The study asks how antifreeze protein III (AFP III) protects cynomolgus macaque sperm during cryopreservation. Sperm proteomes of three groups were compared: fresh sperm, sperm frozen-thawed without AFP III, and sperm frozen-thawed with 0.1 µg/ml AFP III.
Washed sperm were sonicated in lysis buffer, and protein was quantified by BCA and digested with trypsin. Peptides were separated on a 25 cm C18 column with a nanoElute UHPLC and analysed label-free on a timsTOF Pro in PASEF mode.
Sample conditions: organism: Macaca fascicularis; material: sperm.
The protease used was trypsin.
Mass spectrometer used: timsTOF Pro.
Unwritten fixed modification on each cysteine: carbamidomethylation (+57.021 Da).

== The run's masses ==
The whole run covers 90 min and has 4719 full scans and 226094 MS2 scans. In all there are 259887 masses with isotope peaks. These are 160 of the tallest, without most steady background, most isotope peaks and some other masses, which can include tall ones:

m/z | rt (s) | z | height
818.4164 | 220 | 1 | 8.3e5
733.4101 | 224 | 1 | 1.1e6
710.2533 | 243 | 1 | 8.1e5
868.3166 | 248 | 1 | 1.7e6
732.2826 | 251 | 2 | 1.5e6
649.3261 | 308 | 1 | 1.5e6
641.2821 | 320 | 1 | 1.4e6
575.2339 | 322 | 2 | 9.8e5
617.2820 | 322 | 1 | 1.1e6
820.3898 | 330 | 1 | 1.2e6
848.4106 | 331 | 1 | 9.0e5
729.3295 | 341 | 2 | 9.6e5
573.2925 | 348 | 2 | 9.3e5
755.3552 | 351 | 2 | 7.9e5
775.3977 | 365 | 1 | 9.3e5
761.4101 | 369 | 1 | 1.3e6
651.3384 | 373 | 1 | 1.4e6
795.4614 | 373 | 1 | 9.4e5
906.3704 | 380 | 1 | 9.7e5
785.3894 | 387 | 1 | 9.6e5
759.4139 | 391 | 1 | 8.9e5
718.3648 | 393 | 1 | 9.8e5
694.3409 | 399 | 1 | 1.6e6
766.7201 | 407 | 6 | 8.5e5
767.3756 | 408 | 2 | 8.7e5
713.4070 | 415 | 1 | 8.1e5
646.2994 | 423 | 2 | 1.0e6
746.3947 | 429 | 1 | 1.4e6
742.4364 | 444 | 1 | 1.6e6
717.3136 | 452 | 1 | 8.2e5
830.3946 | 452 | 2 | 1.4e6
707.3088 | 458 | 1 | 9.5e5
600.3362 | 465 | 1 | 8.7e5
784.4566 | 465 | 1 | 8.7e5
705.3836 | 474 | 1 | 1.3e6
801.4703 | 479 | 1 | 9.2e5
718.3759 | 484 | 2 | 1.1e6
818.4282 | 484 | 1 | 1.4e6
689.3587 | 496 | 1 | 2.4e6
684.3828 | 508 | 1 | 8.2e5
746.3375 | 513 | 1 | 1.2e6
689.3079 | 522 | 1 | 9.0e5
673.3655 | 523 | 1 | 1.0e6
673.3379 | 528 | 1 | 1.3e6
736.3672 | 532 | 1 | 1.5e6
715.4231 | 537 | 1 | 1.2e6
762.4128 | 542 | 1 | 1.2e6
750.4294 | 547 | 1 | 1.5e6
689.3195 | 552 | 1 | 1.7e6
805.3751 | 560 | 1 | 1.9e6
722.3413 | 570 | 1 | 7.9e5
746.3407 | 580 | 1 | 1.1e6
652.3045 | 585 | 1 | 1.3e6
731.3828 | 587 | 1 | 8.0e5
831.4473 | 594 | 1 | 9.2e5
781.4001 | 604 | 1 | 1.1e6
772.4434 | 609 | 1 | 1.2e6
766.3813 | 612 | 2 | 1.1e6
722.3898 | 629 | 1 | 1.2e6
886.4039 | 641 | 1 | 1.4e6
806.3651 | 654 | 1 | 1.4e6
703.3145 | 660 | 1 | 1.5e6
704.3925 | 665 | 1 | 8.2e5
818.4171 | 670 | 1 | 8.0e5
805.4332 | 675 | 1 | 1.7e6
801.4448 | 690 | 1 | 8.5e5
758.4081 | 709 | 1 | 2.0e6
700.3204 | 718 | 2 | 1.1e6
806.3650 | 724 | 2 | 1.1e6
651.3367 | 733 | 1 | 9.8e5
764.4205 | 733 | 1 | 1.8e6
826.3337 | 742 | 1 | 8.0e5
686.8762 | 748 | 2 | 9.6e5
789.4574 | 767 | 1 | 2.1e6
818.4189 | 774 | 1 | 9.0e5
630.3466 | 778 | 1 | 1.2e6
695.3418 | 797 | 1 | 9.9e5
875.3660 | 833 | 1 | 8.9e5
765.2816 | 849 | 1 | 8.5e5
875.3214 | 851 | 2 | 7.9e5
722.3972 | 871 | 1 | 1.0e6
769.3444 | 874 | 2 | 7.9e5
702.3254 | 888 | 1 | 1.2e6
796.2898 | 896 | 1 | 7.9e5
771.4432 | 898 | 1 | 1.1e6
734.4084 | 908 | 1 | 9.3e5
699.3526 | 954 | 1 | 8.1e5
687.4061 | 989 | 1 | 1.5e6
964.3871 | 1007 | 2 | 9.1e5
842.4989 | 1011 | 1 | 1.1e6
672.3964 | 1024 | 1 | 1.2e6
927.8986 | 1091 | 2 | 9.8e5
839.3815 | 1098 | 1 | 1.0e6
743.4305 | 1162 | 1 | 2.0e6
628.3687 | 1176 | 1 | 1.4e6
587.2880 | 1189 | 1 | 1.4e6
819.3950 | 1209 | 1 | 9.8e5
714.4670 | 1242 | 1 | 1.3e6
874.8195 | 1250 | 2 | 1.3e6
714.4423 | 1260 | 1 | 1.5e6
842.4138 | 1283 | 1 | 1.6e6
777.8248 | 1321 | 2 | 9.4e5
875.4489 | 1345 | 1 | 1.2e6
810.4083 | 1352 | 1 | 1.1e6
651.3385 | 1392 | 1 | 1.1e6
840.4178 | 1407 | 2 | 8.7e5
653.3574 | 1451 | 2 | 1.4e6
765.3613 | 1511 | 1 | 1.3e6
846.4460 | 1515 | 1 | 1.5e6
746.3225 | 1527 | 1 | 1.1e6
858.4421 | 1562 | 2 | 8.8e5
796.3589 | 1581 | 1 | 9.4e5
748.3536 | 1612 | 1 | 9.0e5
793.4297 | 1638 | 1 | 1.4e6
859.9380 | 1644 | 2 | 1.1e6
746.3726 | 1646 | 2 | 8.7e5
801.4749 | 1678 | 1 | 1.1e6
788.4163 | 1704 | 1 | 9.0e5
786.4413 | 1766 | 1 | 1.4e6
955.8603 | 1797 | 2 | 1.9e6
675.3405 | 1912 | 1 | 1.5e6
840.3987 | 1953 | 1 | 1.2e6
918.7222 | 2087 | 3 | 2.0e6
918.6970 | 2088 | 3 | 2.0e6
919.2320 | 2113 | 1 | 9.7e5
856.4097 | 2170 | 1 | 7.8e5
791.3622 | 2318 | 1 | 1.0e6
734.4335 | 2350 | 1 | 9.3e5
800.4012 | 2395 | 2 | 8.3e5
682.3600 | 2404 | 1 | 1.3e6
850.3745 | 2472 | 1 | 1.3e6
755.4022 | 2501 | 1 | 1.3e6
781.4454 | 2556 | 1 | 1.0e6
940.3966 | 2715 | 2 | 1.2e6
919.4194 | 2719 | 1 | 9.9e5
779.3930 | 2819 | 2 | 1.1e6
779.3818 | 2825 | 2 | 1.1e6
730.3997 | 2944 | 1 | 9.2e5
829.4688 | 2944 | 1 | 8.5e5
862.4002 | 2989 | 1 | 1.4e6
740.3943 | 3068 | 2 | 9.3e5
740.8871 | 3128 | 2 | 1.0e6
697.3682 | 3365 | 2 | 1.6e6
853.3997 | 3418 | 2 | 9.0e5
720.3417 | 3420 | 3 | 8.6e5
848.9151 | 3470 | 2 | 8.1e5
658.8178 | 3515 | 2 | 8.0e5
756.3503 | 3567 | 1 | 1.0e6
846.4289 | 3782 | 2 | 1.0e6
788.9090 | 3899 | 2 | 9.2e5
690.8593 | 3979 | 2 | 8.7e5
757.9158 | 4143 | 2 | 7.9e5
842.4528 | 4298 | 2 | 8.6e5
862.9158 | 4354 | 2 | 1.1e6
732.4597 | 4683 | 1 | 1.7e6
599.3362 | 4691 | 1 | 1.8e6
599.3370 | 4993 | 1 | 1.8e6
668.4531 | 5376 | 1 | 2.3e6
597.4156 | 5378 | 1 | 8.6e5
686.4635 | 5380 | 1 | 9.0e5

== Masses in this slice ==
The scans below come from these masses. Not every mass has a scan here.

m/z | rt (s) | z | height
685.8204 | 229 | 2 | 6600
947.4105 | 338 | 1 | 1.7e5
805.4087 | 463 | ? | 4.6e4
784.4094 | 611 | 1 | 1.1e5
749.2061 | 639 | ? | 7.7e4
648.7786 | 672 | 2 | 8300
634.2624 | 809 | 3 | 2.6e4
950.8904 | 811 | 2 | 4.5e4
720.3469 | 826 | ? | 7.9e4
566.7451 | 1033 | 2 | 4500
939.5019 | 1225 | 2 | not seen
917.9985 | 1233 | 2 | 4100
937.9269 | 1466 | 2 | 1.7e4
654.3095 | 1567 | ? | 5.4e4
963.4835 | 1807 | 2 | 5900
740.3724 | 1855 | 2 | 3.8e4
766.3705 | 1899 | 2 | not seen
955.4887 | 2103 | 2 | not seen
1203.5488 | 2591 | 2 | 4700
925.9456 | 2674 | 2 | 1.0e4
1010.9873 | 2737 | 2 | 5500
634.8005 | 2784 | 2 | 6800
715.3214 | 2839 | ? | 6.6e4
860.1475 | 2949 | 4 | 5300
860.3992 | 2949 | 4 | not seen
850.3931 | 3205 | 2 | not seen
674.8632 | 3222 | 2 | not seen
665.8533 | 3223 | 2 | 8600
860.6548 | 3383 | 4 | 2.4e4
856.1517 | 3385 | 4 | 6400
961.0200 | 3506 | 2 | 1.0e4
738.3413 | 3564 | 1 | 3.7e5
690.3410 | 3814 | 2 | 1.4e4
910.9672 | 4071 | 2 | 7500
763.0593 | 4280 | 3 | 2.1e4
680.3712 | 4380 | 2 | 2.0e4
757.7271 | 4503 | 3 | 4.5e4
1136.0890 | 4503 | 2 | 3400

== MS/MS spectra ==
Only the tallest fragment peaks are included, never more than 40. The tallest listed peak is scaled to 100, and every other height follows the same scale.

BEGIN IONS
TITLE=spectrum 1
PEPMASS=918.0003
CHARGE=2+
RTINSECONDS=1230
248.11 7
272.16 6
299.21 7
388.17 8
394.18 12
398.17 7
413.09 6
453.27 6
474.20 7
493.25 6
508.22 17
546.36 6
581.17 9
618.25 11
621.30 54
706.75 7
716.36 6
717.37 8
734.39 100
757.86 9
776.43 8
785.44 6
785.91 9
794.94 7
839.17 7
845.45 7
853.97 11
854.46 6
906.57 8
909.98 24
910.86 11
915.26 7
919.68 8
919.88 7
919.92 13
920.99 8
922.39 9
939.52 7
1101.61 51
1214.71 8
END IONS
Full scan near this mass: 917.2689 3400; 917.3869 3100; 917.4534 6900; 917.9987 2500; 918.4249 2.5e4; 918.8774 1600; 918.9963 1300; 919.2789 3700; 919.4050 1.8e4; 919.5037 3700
Hits:
- GAHQNIIPASTGAAKAVTK (prob. 0.90)
Interpreted peaks: 248.11 is b3-18, 272.16 is int(AVT), 299.21 is int(KAV), 394.18 is b4, 508.22 is b5, 546.36 is y5, 621.30 is b6, 717.37 is b7-17, 734.39 is b7, 776.43 is y16-18^2, 785.44 is y16^2, 785.91 is b17-17^2, 845.45 is y17-17^2, 853.97 is y17^2, 1101.61 is y12, 1214.71 is y13

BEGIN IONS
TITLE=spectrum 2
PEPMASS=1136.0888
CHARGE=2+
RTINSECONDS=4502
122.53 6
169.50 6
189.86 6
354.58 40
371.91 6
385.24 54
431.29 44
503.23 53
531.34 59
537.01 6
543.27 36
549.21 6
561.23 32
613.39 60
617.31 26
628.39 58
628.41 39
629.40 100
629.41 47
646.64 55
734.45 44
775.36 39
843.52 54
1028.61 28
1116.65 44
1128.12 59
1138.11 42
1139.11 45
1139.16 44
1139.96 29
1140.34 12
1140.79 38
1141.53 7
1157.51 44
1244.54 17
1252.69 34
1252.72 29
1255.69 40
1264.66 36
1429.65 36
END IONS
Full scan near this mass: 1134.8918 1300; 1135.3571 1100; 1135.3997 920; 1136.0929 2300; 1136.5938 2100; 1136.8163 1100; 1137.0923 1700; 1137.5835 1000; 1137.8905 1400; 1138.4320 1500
Hits:
- MMITSQDVLHSWTIPTLGLK (prob. 0.90)
Interpreted peaks: 531.34 is y5, 628.39 is y6, 1028.61 is y9, 1252.69 is y11, 1429.65 is b12

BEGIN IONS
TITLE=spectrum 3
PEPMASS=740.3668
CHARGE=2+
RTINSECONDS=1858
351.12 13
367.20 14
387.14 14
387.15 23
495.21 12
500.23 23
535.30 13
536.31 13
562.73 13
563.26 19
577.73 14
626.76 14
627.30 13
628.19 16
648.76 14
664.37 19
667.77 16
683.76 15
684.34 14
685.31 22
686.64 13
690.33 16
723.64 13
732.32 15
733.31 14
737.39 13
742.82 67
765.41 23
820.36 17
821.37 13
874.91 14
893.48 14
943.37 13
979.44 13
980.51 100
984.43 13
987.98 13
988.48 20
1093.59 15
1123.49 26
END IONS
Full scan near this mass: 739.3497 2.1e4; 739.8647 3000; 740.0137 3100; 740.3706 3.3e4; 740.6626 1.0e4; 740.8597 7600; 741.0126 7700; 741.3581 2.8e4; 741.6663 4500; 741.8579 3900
Hits:
- EEQLSQTQLFTR (prob. 0.90)
Interpreted peaks: 387.15 is b3, 500.23 is b4, 536.31 is y4, 664.37 is y5, 765.41 is y6, 893.48 is y7, 980.51 is y8, 1093.59 is y9

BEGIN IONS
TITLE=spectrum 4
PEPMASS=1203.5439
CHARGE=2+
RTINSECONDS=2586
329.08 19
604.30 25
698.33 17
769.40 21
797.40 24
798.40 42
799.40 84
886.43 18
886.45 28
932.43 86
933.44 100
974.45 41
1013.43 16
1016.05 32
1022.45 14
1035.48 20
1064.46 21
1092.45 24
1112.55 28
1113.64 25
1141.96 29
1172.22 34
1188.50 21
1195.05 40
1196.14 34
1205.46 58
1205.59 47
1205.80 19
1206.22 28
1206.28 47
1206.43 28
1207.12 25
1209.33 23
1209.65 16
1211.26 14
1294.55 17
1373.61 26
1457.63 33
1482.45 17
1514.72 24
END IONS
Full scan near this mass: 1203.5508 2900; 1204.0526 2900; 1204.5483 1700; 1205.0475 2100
Hits:
- IPETQEVSEVCTTPGCVMAAAR (prob. 0.60)
Interpreted peaks: 698.33 is b6, 769.40 is a7, 797.40 is b7, 932.43 is y9, 933.44 is y9 13C, 974.45 is y18-18^2, 1112.55 is b10, 1195.05 is precursor-17^2, 1294.55 is y12, 1373.61 is b12, 1457.63 is b13-17

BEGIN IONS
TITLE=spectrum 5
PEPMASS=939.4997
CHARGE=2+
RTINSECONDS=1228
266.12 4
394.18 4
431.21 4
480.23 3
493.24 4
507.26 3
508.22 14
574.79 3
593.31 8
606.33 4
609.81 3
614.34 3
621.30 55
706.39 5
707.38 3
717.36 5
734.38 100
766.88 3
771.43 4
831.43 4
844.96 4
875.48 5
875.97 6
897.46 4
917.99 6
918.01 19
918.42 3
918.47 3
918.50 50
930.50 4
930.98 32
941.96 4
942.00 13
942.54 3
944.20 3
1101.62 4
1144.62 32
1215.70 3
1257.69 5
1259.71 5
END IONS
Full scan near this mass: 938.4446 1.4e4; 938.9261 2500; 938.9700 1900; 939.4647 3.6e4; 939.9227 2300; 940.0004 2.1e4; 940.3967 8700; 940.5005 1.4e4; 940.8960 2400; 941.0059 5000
Hits:
- GAHQNIIPASTGAAKAVTK[+43.0058] (prob. 0.40)
Interpreted peaks: 266.12 is b3, 394.18 is b4, 480.23 is a5, 493.24 is int(HQNI), 508.22 is b5, 593.31 is a6, 609.81 is b13^2, 621.30 is b6, 706.39 is a7, 717.36 is b7-17, 734.38 is b7, 771.43 is y8-17, 831.43 is b8, 844.96 is b18^2, 875.48 is y17^2, 930.50 is precursor-18^2, 930.98 is precursor-17^2, 1144.62 is y12, 1257.69 is y13

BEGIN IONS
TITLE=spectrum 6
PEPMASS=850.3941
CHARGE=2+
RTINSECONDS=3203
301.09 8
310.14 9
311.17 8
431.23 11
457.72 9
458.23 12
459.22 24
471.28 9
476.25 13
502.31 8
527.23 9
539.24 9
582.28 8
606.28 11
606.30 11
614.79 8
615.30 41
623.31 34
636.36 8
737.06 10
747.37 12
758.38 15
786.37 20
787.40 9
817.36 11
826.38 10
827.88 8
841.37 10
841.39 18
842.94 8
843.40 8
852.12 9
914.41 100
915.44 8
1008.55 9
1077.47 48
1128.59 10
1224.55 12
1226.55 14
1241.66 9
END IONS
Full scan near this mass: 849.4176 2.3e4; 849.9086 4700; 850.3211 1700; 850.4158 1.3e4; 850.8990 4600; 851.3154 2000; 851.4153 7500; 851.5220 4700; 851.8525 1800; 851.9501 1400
Hits:
- QSLFFYPSDPDEVR (prob. 0.90)
Interpreted peaks: 311.17 is b3-18, 457.72 is y8^2, 458.23 is b4-18, 459.22 is b4-17, 476.25 is b4, 539.24 is y9^2, 606.28 is b5-17, 615.30 is y5, 623.31 is b5, 758.38 is a6, 786.37 is b6, 817.36 is y7, 841.39 is precursor-18^2, 914.41 is y8, 1077.47 is y9, 1224.55 is y10

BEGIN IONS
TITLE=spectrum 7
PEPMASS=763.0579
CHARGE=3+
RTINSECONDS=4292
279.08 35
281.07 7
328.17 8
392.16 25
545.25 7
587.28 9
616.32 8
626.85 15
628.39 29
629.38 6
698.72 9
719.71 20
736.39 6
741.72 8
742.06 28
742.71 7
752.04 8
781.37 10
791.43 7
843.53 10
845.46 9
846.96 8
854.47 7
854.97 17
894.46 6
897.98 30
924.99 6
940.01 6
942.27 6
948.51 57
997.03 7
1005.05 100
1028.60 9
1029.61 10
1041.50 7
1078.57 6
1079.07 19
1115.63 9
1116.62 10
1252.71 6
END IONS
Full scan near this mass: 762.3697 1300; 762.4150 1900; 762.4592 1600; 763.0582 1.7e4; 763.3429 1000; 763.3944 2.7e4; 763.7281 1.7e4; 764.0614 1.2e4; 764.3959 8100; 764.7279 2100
Compared with scan 2, this peptide measures about 15.99 Da heavier. Recurring here: that scan's y6, y9 and y11.
Hits:
- MM[+15.9949]ITSQDVLHSWTIPTLGLK (prob. 0.70)
- M[+15.9949]MITSQDVLHSWTIPTLGLK (prob. 0.15)
The fragments leave the site open.
Interpreted peaks, assuming the first: 279.08 is b2, 328.17 is b3-64, 392.16 is b3, 626.85 is y11^2, 628.39 is y6, 741.72 is precursor-64^3, 845.46 is y15-18^2, 854.47 is y15^2, 897.98 is y16^2, 948.51 is y17^2, 1005.05 is y18^2, 1028.60 is y9, 1029.61 is y9 13C, 1078.57 is y19^2, 1115.63 is y10, 1252.71 is y11

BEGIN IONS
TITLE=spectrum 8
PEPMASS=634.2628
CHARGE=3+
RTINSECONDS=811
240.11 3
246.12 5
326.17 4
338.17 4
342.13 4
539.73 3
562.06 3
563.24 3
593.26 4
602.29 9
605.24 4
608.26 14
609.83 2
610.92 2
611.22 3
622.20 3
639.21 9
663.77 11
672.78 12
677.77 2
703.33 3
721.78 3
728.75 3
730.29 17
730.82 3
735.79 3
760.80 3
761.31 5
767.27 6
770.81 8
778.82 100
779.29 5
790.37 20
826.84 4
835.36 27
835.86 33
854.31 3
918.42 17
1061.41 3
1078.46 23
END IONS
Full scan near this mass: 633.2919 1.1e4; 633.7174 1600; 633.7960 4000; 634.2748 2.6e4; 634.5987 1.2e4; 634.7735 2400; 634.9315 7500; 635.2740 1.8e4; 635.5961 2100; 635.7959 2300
Hits:
- ACLPDEHCQSTTYYR (prob. 0.99)
Interpreted peaks: 326.17 is int(LPD), 338.17 is y2, 342.13 is int(PDE), 539.73 is y8^2, 602.29 is y4, 608.26 is y9^2, 639.21 is int(PDEHC), 663.77 is y10-18^2, 672.78 is y10^2, 703.33 is y5, 721.78 is y11-17^2, 730.29 is y11^2, 767.27 is int(PDEHCQ), 778.82 is y12^2, 790.37 is y6, 826.84 is y13-17^2, 835.36 is y13^2, 835.86 is y13^2 13C, 918.42 is y7, 1078.46 is y8

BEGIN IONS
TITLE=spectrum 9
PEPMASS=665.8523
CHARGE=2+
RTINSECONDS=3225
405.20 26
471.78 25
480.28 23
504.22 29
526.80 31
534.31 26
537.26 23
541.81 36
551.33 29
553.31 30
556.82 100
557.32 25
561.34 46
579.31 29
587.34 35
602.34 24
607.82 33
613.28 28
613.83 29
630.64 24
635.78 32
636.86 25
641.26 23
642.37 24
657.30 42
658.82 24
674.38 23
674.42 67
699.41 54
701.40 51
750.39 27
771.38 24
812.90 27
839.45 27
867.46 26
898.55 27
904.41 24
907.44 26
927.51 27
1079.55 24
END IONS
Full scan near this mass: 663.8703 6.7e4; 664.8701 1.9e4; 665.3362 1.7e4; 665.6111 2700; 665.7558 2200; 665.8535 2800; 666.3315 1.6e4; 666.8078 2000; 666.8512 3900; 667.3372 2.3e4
Hits: unknown

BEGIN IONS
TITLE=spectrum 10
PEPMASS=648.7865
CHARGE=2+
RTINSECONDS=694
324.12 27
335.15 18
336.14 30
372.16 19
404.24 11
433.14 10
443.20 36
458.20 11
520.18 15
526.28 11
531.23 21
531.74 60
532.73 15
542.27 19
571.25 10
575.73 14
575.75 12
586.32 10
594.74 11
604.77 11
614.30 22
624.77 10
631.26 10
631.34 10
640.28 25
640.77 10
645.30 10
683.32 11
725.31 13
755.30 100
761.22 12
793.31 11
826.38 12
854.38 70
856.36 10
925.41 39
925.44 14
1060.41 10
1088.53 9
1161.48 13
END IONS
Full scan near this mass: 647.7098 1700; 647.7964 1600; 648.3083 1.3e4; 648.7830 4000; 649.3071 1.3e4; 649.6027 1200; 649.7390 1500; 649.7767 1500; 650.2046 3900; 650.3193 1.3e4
Hits:
- FSHAVAFSDCR (prob. 0.99)
Interpreted peaks: 335.15 is y2, 372.16 is b3, 433.14 is y3-17, 443.20 is b4, 520.18 is y4-17, 531.74 is y9^2, 542.27 is b5, 640.28 is precursor-17^2, 755.30 is y6, 854.38 is y7, 925.41 is y8

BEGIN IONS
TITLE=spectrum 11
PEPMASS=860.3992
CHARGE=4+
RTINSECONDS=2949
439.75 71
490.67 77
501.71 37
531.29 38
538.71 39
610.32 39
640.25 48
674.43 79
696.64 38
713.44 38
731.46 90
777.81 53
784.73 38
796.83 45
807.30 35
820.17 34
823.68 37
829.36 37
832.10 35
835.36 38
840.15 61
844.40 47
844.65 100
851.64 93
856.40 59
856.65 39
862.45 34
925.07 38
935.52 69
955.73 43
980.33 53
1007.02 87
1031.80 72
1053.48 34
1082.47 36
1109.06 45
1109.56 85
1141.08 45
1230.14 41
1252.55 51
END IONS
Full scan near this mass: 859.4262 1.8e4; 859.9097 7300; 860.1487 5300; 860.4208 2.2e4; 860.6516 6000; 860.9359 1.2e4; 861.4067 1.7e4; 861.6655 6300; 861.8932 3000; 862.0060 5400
Hits:
- KEAESCDCLQGFQ[-17.0265]LTHSLGGGTGSGM[+15.9949]GTLLISK (prob. 0.15)
- KEAESCDCLQGFQ[-17.0265]LTHSLGGGTGSGM[+15.9949]GTLLLSK (prob. 0.15)
Mass alone cannot separate the I and L versions.
Interpreted peaks, assuming the first: 439.75 is y8^2, 490.67 is b8^2, 531.29 is y11-18^2, 538.71 is b9-17^2, 610.32 is y13-18^2, 674.43 is y6, 696.64 is b18^3, 713.44 is y7-18, 731.46 is y7, 835.36 is b24^3, 844.40 is precursor-64^4, 844.65 is precursor-64^4 13C, 935.52 is y9, 980.33 is b8, 1109.56 is y23^2, 1230.14 is y25^2, 1252.55 is b24^2

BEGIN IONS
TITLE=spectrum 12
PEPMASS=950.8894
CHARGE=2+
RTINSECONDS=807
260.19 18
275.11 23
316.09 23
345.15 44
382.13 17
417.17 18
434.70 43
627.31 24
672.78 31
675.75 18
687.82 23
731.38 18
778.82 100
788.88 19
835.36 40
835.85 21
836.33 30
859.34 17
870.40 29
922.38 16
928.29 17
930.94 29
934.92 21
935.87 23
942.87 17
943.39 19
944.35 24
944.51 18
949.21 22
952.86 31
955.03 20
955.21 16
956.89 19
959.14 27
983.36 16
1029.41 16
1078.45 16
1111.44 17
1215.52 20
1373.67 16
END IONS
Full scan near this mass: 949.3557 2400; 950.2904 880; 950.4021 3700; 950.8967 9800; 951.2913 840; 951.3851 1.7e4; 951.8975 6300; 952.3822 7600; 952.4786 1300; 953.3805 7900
Same neutral mass as scan 8, in a different charge state and at about the same time. Shared peaks include scan 8's y8, y10^2, y12^2 and y13^2.
Hits:
- ACLPDEHCQSTTYYR (prob. 0.99)
Interpreted peaks: 345.15 is b3, 382.13 is int(DEH), 672.78 is y10^2, 778.82 is y12^2, 835.36 is y13^2, 983.36 is b8, 1078.45 is y8, 1111.44 is b9, 1215.52 is y9

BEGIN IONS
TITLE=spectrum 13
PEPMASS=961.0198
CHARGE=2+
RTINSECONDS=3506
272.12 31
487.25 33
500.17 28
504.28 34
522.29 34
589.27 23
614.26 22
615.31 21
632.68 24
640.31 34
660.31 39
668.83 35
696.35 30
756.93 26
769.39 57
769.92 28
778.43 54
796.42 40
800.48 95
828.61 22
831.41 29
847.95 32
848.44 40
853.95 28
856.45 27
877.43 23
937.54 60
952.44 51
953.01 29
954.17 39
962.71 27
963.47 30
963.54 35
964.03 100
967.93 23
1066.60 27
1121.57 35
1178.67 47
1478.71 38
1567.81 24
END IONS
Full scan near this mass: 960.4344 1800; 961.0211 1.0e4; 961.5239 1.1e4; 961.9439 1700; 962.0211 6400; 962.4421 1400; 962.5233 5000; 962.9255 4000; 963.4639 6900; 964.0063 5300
Hits:
- LLQEMQIQHPTASLIAK (prob. 0.90)
Interpreted peaks: 615.31 is b5, 800.48 is y8, 847.95 is y15^2, 856.45 is b7, 937.54 is y9, 1121.57 is b9, 1178.67 is y11

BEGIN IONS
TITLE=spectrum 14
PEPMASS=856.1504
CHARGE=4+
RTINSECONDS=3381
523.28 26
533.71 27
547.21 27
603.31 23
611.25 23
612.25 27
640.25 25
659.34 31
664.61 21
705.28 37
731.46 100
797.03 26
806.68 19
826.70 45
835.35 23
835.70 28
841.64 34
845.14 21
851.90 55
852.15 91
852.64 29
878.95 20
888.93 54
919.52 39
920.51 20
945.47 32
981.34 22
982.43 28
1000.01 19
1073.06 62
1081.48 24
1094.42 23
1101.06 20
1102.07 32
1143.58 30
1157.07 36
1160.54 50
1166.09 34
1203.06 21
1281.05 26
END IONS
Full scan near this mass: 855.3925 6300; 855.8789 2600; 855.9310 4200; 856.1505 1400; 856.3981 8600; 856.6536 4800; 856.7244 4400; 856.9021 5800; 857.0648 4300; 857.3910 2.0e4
Hits:
- KEAESCDCLQGFQLTHSLGGGTGS[-18.0106]GMGTLLISK (prob. 0.15)
- KEAESCDCLQGFQLTHSLGGGTGS[-18.0106]GMGTLLLSK (prob. 0.15)
- KEAESCDCLQGFQLTHSLGGGT[-18.0106]GSGMGTLLISK (prob. 0.10)
Interpreted peaks, assuming the first: 523.28 is y11^2, 547.21 is b9^2, 611.25 is b10^2, 659.34 is y15^2, 664.61 is b17^3, 705.28 is b6, 731.46 is y7, 851.90 is precursor-17^4, 852.15 is precursor-17^4 13C, 919.52 is y9, 1081.48 is b19^2, 1101.06 is y23^2

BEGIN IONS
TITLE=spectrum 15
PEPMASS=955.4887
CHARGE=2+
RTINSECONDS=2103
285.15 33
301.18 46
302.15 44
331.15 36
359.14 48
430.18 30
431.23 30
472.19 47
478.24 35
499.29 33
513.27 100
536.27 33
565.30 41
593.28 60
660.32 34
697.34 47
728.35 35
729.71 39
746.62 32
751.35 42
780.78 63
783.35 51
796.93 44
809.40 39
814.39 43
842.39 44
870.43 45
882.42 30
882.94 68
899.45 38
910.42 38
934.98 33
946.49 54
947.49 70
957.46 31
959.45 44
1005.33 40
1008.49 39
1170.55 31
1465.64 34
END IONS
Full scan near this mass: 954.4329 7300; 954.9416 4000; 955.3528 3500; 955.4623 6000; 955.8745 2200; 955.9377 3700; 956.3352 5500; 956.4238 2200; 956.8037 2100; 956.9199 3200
Hits:
- LLGNTQLYHQTQHTQK (prob. 0.45)
- EVRAGAETPGGRPSAEAVR (prob. 0.10)
The fragments do not clearly separate these candidates.
Interpreted peaks, assuming the first: 499.29 is b5, 513.27 is y4, 809.40 is b14-18^2, 870.43 is y7, 946.49 is precursor-18^2, 1170.55 is y9

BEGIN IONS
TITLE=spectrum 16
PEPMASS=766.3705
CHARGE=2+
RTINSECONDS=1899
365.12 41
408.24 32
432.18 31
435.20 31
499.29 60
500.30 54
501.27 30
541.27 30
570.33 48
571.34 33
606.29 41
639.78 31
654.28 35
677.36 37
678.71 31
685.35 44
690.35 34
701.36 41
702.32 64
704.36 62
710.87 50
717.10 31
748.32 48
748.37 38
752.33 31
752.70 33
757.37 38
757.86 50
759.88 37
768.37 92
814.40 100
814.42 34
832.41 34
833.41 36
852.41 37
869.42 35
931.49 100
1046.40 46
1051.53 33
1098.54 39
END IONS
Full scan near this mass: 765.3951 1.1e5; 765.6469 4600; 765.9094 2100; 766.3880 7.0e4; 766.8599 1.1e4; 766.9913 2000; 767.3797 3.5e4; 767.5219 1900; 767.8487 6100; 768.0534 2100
Hits: no confident match

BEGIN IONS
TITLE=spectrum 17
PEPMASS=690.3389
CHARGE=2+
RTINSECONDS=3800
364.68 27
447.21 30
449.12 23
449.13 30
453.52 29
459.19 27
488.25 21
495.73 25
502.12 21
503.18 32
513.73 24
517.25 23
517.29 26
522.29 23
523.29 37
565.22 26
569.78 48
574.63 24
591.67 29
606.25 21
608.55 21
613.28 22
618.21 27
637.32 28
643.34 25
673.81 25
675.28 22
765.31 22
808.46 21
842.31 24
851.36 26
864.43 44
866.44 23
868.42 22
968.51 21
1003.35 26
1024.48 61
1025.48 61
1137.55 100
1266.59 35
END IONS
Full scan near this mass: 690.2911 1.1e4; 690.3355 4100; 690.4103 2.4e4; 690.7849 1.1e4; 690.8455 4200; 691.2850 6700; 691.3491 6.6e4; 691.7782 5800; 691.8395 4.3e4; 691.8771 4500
Hits:
- IEICNLDN[+0.9840]FLK (prob. 0.95)
Interpreted peaks: 522.29 is y4, 637.32 is y5, 864.43 is y7, 1024.48 is y8, 1025.48 is y8 13C, 1137.55 is y9, 1266.59 is y10

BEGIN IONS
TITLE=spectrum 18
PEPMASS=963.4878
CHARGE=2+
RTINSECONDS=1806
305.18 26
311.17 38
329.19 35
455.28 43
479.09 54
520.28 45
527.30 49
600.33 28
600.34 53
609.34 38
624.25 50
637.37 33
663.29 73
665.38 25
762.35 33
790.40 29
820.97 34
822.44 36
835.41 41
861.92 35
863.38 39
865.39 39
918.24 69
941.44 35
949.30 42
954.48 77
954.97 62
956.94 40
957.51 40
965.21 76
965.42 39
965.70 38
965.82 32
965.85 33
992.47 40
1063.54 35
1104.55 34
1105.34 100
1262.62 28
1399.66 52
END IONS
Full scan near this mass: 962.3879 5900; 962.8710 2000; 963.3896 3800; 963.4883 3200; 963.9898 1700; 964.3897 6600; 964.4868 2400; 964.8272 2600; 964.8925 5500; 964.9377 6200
Hits:
- VGTAVVHGTIQTVNEDTGK (prob. 0.75)
Interpreted peaks: 305.18 is y3, 311.17 is b4-18, 663.29 is y6, 762.35 is y7, 790.40 is y15-18^2, 822.44 is b9, 861.92 is b17^2, 863.38 is y8, 954.48 is precursor-18^2, 954.97 is precursor-17^2, 1104.55 is y10, 1262.62 is y12, 1399.66 is y13

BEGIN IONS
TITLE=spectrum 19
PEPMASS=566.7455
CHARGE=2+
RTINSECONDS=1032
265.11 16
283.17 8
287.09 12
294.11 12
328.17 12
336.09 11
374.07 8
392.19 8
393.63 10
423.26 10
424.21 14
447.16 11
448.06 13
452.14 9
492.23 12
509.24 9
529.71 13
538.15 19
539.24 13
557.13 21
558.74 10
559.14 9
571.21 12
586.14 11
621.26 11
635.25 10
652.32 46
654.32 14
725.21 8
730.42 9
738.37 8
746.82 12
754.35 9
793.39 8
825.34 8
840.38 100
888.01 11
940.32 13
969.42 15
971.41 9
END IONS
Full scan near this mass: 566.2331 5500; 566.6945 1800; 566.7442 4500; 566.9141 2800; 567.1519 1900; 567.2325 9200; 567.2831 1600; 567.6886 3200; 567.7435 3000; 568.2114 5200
Hits:
- YEGMIDNYK (prob. 0.99)
Interpreted peaks: 265.11 is a2, 424.21 is y3, 539.24 is y4, 652.32 is y5, 840.38 is y7, 969.42 is y8

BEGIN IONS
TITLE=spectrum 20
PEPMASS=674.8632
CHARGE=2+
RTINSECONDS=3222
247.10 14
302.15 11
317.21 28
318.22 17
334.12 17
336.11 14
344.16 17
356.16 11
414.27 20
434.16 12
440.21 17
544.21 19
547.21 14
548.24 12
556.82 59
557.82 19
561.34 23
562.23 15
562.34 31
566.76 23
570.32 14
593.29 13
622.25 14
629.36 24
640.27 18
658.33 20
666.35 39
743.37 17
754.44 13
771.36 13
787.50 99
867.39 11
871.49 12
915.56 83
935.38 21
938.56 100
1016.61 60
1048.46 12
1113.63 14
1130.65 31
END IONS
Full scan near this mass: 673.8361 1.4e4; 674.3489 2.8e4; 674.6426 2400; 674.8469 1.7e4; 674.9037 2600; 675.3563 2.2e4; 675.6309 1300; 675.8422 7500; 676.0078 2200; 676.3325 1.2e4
Hits:
- SMNTQILLMAVK (prob. 0.99)
Interpreted peaks: 302.15 is int(MAV), 317.21 is y3, 544.21 is b5-18, 556.82 is y10-18^2, 561.34 is y5, 562.23 is b5, 666.35 is precursor-17^2, 771.36 is b7-17, 787.50 is y7, 915.56 is y8, 1016.61 is y9, 1113.63 is y10-17, 1130.65 is y10

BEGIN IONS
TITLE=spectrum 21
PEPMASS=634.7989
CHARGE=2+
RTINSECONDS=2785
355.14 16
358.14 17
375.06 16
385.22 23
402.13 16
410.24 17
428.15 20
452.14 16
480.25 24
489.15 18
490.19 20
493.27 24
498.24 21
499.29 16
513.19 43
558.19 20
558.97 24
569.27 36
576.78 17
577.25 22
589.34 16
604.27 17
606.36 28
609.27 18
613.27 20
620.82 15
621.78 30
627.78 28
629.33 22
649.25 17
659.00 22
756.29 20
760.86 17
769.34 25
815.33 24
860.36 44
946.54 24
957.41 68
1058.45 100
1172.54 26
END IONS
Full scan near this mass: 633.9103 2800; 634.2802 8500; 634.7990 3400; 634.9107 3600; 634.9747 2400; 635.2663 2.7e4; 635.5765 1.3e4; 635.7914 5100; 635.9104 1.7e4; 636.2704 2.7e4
Hits:
- PLTGEMACVYK (prob. 0.50)
Interpreted peaks: 480.25 is b5-18, 569.27 is y4, 860.36 is b8, 957.41 is y8, 1058.45 is y9

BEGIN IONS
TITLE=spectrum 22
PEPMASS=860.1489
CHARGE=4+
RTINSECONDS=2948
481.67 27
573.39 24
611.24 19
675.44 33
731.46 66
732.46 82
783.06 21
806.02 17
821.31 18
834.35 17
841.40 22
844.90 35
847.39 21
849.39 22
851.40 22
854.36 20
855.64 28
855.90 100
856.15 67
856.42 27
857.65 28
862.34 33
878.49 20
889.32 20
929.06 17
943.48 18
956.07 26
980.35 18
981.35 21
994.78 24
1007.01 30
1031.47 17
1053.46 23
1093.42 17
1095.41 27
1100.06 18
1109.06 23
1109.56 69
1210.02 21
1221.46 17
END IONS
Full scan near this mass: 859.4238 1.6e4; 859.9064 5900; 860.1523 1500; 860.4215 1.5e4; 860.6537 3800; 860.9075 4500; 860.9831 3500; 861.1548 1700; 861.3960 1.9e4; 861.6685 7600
Hits:
- KEAESCDCLQGFQLT[-18.0106]HSLGGGTGSGM[+15.9949]GTLLISK (prob. 0.10)
- KEAESCDCLQGFQLTHSLGGGT[-18.0106]GSGM[+15.9949]GTLLISK (prob. 0.10)
- KEAESCDCLQGFQLTHSLGGGT[-18.0106]GSGM[+15.9949]GTLLLSK (prob. 0.10)
- KEAESCDCLQGFQLTHS[-18.0106]LGGGTGSGM[+15.9949]GTLLISK (prob. 0.05)
Interpreted peaks, assuming the first: 481.67 is b8-18^2, 573.39 is y5, 611.24 is b10^2, 731.46 is y7, 806.02 is b23^3, 855.64 is precursor-18^4, 855.90 is precursor-17^4, 856.15 is precursor-17^4 13C, 878.49 is y8, 980.35 is b8, 981.35 is b8 13C, 1007.01 is y21^2, 1093.42 is b9, 1100.06 is y23-18^2, 1109.06 is y23^2, 1221.46 is b10

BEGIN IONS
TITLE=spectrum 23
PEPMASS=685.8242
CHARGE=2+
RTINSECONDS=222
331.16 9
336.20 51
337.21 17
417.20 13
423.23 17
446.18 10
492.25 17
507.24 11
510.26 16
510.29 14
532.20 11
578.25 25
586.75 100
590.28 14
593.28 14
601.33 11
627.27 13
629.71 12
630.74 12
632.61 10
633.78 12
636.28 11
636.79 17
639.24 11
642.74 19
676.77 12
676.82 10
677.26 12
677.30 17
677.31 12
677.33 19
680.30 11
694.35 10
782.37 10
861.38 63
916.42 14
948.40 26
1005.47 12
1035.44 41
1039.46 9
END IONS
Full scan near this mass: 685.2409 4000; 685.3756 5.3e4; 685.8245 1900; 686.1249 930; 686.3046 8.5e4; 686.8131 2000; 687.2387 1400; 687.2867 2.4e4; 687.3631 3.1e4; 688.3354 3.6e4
Hits:
- VVHSSPSSPSSDGK (prob. 0.90)
Interpreted peaks: 336.20 is b3, 423.23 is b4, 492.25 is b5-18, 510.26 is b5, 578.25 is y12-17^2, 586.75 is y12^2, 590.28 is y6, 636.28 is y13^2, 676.82 is precursor-18^2, 677.31 is y7, 694.35 is b7, 861.38 is y9, 948.40 is y10, 1035.44 is y11

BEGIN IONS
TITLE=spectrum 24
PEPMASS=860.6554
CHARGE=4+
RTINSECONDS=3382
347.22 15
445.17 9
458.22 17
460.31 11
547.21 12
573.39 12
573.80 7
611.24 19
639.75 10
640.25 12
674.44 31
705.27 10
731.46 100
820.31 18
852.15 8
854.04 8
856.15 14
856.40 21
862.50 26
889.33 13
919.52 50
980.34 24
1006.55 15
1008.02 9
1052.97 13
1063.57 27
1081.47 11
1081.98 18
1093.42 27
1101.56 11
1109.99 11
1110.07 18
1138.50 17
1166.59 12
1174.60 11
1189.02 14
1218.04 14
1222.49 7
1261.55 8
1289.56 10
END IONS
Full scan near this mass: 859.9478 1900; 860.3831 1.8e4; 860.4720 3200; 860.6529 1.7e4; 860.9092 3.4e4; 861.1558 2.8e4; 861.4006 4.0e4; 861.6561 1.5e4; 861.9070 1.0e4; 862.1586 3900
Hits:
- KEAESCDCLQGFQLTHSLGGGTGSGMGTLLISK (prob. 0.65)
- KEAESCDCLQGFQLTHSLGGGTGSGMGTLLLSK (prob. 0.35)
Mass alone cannot separate the I and L versions.
Interpreted peaks, assuming the first: 347.22 is y3, 458.22 is b4, 460.31 is y4, 547.21 is b9^2, 573.39 is y5, 573.80 is y12-18^2, 611.24 is b10^2, 639.75 is b11^2, 640.25 is b11^2 13C, 674.44 is y6, 705.27 is b6, 731.46 is y7, 820.31 is b7, 856.15 is precursor-18^4, 856.40 is precursor-17^4, 862.50 is y8, 919.52 is y9, 980.34 is b8, 1006.55 is y10, 1008.02 is y21^2, 1052.97 is b18^2, 1063.57 is y11, 1081.47 is b19^2, 1081.98 is b19^2 13C, 1093.42 is b9, 1101.56 is y23-17^2, 1109.99 is b20^2, 1110.07 is y23^2, 1138.50 is b21^2, 1189.02 is b22^2, 1289.56 is b25^2

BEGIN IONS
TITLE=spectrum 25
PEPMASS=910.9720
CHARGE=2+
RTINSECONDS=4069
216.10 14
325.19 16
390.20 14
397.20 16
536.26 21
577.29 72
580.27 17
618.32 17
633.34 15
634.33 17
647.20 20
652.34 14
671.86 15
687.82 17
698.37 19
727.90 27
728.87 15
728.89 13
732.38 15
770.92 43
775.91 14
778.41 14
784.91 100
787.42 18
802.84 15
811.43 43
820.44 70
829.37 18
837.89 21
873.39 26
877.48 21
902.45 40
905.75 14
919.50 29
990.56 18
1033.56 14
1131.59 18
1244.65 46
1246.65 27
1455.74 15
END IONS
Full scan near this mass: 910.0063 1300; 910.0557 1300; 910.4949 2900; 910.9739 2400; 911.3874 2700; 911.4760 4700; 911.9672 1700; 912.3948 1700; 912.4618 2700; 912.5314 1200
Hits:
- TSLSFLNRPDLPNLAY (prob. 0.50)
Interpreted peaks: 536.26 is b5, 577.29 is y5, 634.33 is y11-18^2, 775.91 is b14-18^2, 784.91 is b14^2, 811.43 is b15-18^2, 820.44 is b15^2, 902.45 is y8, 919.50 is b8, 1131.59 is b10, 1244.65 is b11, 1455.74 is b13

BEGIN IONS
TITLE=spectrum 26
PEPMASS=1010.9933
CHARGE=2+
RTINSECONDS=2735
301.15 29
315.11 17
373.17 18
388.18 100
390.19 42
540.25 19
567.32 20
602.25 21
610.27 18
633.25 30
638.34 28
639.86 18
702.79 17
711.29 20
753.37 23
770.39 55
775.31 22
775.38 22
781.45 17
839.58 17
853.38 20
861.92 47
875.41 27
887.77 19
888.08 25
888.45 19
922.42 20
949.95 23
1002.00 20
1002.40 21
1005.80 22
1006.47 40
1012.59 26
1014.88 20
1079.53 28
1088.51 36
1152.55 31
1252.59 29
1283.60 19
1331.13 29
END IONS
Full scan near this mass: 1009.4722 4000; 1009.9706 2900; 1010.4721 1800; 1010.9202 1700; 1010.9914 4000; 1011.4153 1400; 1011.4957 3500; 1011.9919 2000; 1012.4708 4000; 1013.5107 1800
Hits:
- MGSHEPTISPLTPVSVSPAN (prob. 0.60)
Interpreted peaks: 301.15 is y3, 388.18 is y4, 753.37 is y8-17, 770.39 is y8, 853.38 is b8, 922.42 is b9-18, 1002.00 is precursor-18^2

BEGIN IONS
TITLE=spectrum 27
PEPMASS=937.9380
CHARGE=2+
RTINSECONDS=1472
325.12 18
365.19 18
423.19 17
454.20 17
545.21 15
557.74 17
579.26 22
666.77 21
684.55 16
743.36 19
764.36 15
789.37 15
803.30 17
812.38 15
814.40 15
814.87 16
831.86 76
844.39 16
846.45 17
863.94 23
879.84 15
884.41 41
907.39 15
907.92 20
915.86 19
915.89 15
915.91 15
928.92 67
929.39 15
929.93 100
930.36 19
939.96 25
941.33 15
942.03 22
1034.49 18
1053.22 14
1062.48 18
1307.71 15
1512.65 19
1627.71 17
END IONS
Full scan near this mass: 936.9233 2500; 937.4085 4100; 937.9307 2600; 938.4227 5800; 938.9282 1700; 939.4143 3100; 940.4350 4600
Hits:
- PGQGPDRPQEVSYTDTK (prob. 0.35)
Interpreted peaks: 1034.49 is a10, 1062.48 is b10, 1627.71 is b15

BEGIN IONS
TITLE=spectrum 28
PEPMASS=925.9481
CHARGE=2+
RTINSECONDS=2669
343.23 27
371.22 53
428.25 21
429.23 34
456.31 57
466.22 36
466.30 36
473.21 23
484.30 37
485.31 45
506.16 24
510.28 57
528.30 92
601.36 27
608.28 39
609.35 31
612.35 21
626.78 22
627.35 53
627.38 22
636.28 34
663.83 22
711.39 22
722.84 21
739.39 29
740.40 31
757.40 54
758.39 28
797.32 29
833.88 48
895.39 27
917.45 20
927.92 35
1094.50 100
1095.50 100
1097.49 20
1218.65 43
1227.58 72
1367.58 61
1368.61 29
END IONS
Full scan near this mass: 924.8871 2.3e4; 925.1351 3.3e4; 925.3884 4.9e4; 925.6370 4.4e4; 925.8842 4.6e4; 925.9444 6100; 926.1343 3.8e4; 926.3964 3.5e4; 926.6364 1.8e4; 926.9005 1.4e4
Hits:
- LASVLGSEPSLDSEMTSK (prob. 0.90)
Interpreted peaks: 371.22 is b4, 456.31 is a5, 466.22 is y4, 466.30 is b5-18, 484.30 is b5, 739.39 is b8-18, 757.40 is b8, 797.32 is y7, 833.88 is y16^2, 1367.58 is y13

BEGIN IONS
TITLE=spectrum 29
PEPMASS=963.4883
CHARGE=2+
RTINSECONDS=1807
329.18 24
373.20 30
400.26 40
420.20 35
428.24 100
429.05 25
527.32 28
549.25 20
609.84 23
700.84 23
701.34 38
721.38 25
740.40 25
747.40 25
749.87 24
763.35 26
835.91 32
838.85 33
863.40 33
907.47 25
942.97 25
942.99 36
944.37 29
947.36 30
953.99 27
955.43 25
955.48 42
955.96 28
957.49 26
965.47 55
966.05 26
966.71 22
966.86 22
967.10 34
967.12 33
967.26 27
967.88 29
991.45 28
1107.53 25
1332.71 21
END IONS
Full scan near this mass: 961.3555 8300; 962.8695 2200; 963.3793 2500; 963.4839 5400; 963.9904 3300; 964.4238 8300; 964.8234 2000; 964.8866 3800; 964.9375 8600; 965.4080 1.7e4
Hits:
- VGTAVVHGTIQTVNEDTGK (prob. 0.60)
Interpreted peaks: 329.18 is b4, 420.20 is y4, 428.24 is b5, 527.32 is b6, 549.25 is y5, 721.38 is b8, 749.87 is y14^2, 863.40 is y8, 991.45 is y9

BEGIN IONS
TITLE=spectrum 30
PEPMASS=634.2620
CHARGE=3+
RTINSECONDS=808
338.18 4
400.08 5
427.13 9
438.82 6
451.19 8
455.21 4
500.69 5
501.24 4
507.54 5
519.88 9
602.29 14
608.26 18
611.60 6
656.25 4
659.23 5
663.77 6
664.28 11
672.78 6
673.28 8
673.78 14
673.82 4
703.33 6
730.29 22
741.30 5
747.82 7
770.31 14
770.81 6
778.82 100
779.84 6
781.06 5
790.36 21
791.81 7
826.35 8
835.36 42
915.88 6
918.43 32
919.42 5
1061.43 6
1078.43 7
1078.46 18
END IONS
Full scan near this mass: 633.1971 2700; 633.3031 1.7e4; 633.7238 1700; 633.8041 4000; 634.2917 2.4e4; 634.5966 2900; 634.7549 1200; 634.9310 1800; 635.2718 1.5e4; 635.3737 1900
Same neutral mass as scan 12, in a different charge state and at about the same time. The peaks in common include scan 12's y8, y10^2, y12^2 and y13^2.
Hits:
- ACLPDEHCQSTTYYR (prob. 0.99)
Interpreted peaks: 338.18 is y2, 427.13 is int(EHC), 455.21 is int(LPDE), 501.24 is y3, 602.29 is y4, 608.26 is y9^2, 663.77 is y10-18^2, 664.28 is y10-17^2, 672.78 is y10^2, 673.28 is y10^2 13C, 673.78 is y10^2 13C2, 703.33 is y5, 730.29 is y11^2, 770.31 is y12-17^2, 778.82 is y12^2, 790.36 is y6, 826.35 is y13-18^2, 835.36 is y13^2, 918.43 is y7, 1061.43 is y8-17, 1078.46 is y8

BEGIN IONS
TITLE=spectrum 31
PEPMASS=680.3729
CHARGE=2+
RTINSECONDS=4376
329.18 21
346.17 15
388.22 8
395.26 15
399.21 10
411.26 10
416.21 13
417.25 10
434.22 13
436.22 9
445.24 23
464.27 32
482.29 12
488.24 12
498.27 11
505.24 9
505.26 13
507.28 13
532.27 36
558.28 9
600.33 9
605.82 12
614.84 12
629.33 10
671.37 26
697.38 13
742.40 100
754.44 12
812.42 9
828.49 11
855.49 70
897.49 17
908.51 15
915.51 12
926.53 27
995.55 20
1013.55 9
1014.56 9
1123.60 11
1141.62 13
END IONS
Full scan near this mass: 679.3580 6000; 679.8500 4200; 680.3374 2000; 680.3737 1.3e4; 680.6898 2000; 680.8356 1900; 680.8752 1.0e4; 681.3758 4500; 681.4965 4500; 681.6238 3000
Hits:
- TPFVSPLLASQSL (prob. 0.98)
Interpreted peaks: 329.18 is y3-18, 346.17 is b3, 395.26 is int(PLLA), 416.21 is y4-18, 417.25 is a4, 434.22 is y4, 445.24 is b4, 488.24 is y5-17, 505.26 is y5, 532.27 is b5, 600.33 is y6-18, 629.33 is b6, 671.37 is precursor-18^2, 742.40 is b7, 828.49 is y8, 855.49 is b8, 897.49 is y9-18, 908.51 is b9-18, 915.51 is y9, 926.53 is b9, 995.55 is b10-18, 1013.55 is b10, 1014.56 is b10 13C, 1123.60 is b11-18, 1141.62 is b11

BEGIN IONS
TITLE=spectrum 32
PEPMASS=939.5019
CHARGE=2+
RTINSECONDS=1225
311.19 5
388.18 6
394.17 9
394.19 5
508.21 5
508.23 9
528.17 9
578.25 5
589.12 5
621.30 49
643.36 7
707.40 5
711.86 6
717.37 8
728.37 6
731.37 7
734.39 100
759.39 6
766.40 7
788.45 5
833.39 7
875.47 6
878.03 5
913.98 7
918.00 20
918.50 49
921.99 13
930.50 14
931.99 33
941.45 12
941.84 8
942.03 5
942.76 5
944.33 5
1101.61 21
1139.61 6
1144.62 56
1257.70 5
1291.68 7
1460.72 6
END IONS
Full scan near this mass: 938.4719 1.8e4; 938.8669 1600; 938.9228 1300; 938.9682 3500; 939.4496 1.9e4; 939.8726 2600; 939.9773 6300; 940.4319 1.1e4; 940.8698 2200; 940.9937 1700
Hits:
- GAHQNIIPASTGAAK[+43.0058]AVTK (prob. 0.30)
- GAHQNIIPASTGAAKAVTK[+43.0058] (prob. 0.05)
The fragments leave the site open.
Interpreted peaks, assuming the first: 394.17 is b4, 508.23 is b5, 621.30 is b6, 717.37 is b7-17, 734.39 is b7, 766.40 is b16^2, 788.45 is y8, 875.47 is y17^2, 930.50 is precursor-18^2, 1144.62 is y12, 1257.70 is y13

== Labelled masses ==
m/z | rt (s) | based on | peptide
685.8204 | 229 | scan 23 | VVHSSPSSPSSDGK
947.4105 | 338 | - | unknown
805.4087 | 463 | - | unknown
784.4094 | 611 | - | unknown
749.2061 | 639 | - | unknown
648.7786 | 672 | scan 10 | FSHAVAFSDCR
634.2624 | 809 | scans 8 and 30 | ACLPDEHCQSTTYYR
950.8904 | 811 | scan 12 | ACLPDEHCQSTTYYR
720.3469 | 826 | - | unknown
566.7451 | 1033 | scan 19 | YEGMIDNYK
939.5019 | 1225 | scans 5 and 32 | GAHQNIIPASTGAAKAVTK[+43.0058] (only a guess)
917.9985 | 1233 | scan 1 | GAHQNIIPASTGAAKAVTK
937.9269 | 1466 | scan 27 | PGQGPDRPQEVSYTDTK (only a guess)
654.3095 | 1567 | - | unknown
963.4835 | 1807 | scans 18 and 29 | VGTAVVHGTIQTVNEDTGK (uncertain)
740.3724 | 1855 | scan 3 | EEQLSQTQLFTR
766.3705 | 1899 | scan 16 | unknown
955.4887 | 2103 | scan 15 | LLGNTQLYHQTQHTQK (only a guess)
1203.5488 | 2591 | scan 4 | IPETQEVSEVCTTPGCVMAAAR (uncertain)
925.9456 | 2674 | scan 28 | LASVLGSEPSLDSEMTSK
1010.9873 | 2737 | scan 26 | MGSHEPTISPLTPVSVSPAN (uncertain)
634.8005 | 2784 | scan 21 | PLTGEMACVYK (uncertain)
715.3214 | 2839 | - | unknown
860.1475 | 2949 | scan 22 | KEAESCDCLQGFQLT[-18.0106]HSLGGGTGSGM[+15.9949]GTLLISK (only a guess)
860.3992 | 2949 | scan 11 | KEAESCDCLQGFQ[-17.0265]LTHSLGGGTGSGM[+15.9949]GTLLISK (only a guess)
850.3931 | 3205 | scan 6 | QSLFFYPSDPDEVR
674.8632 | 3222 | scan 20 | SMNTQILLMAVK
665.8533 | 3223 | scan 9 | unknown
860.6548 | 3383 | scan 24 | KEAESCDCLQGFQLTHSLGGGTGSGMGTLLISK (I or L uncertain)
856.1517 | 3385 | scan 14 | KEAESCDCLQGFQLTHSLGGGTGS[-18.0106]GMGTLLISK (only a guess)
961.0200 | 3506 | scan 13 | LLQEMQIQHPTASLIAK
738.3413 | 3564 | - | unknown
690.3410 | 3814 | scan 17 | IEICNLDN[+0.9840]FLK
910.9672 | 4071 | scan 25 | TSLSFLNRPDLPNLAY (only a guess)
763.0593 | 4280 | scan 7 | MM[+15.9949]ITSQDVLHSWTIPTLGLK (site uncertain)
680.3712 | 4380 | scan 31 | TPFVSPLLASQSL
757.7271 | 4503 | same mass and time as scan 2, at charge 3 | MMITSQDVLHSWTIPTLGLK
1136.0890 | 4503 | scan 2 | MMITSQDVLHSWTIPTLGLK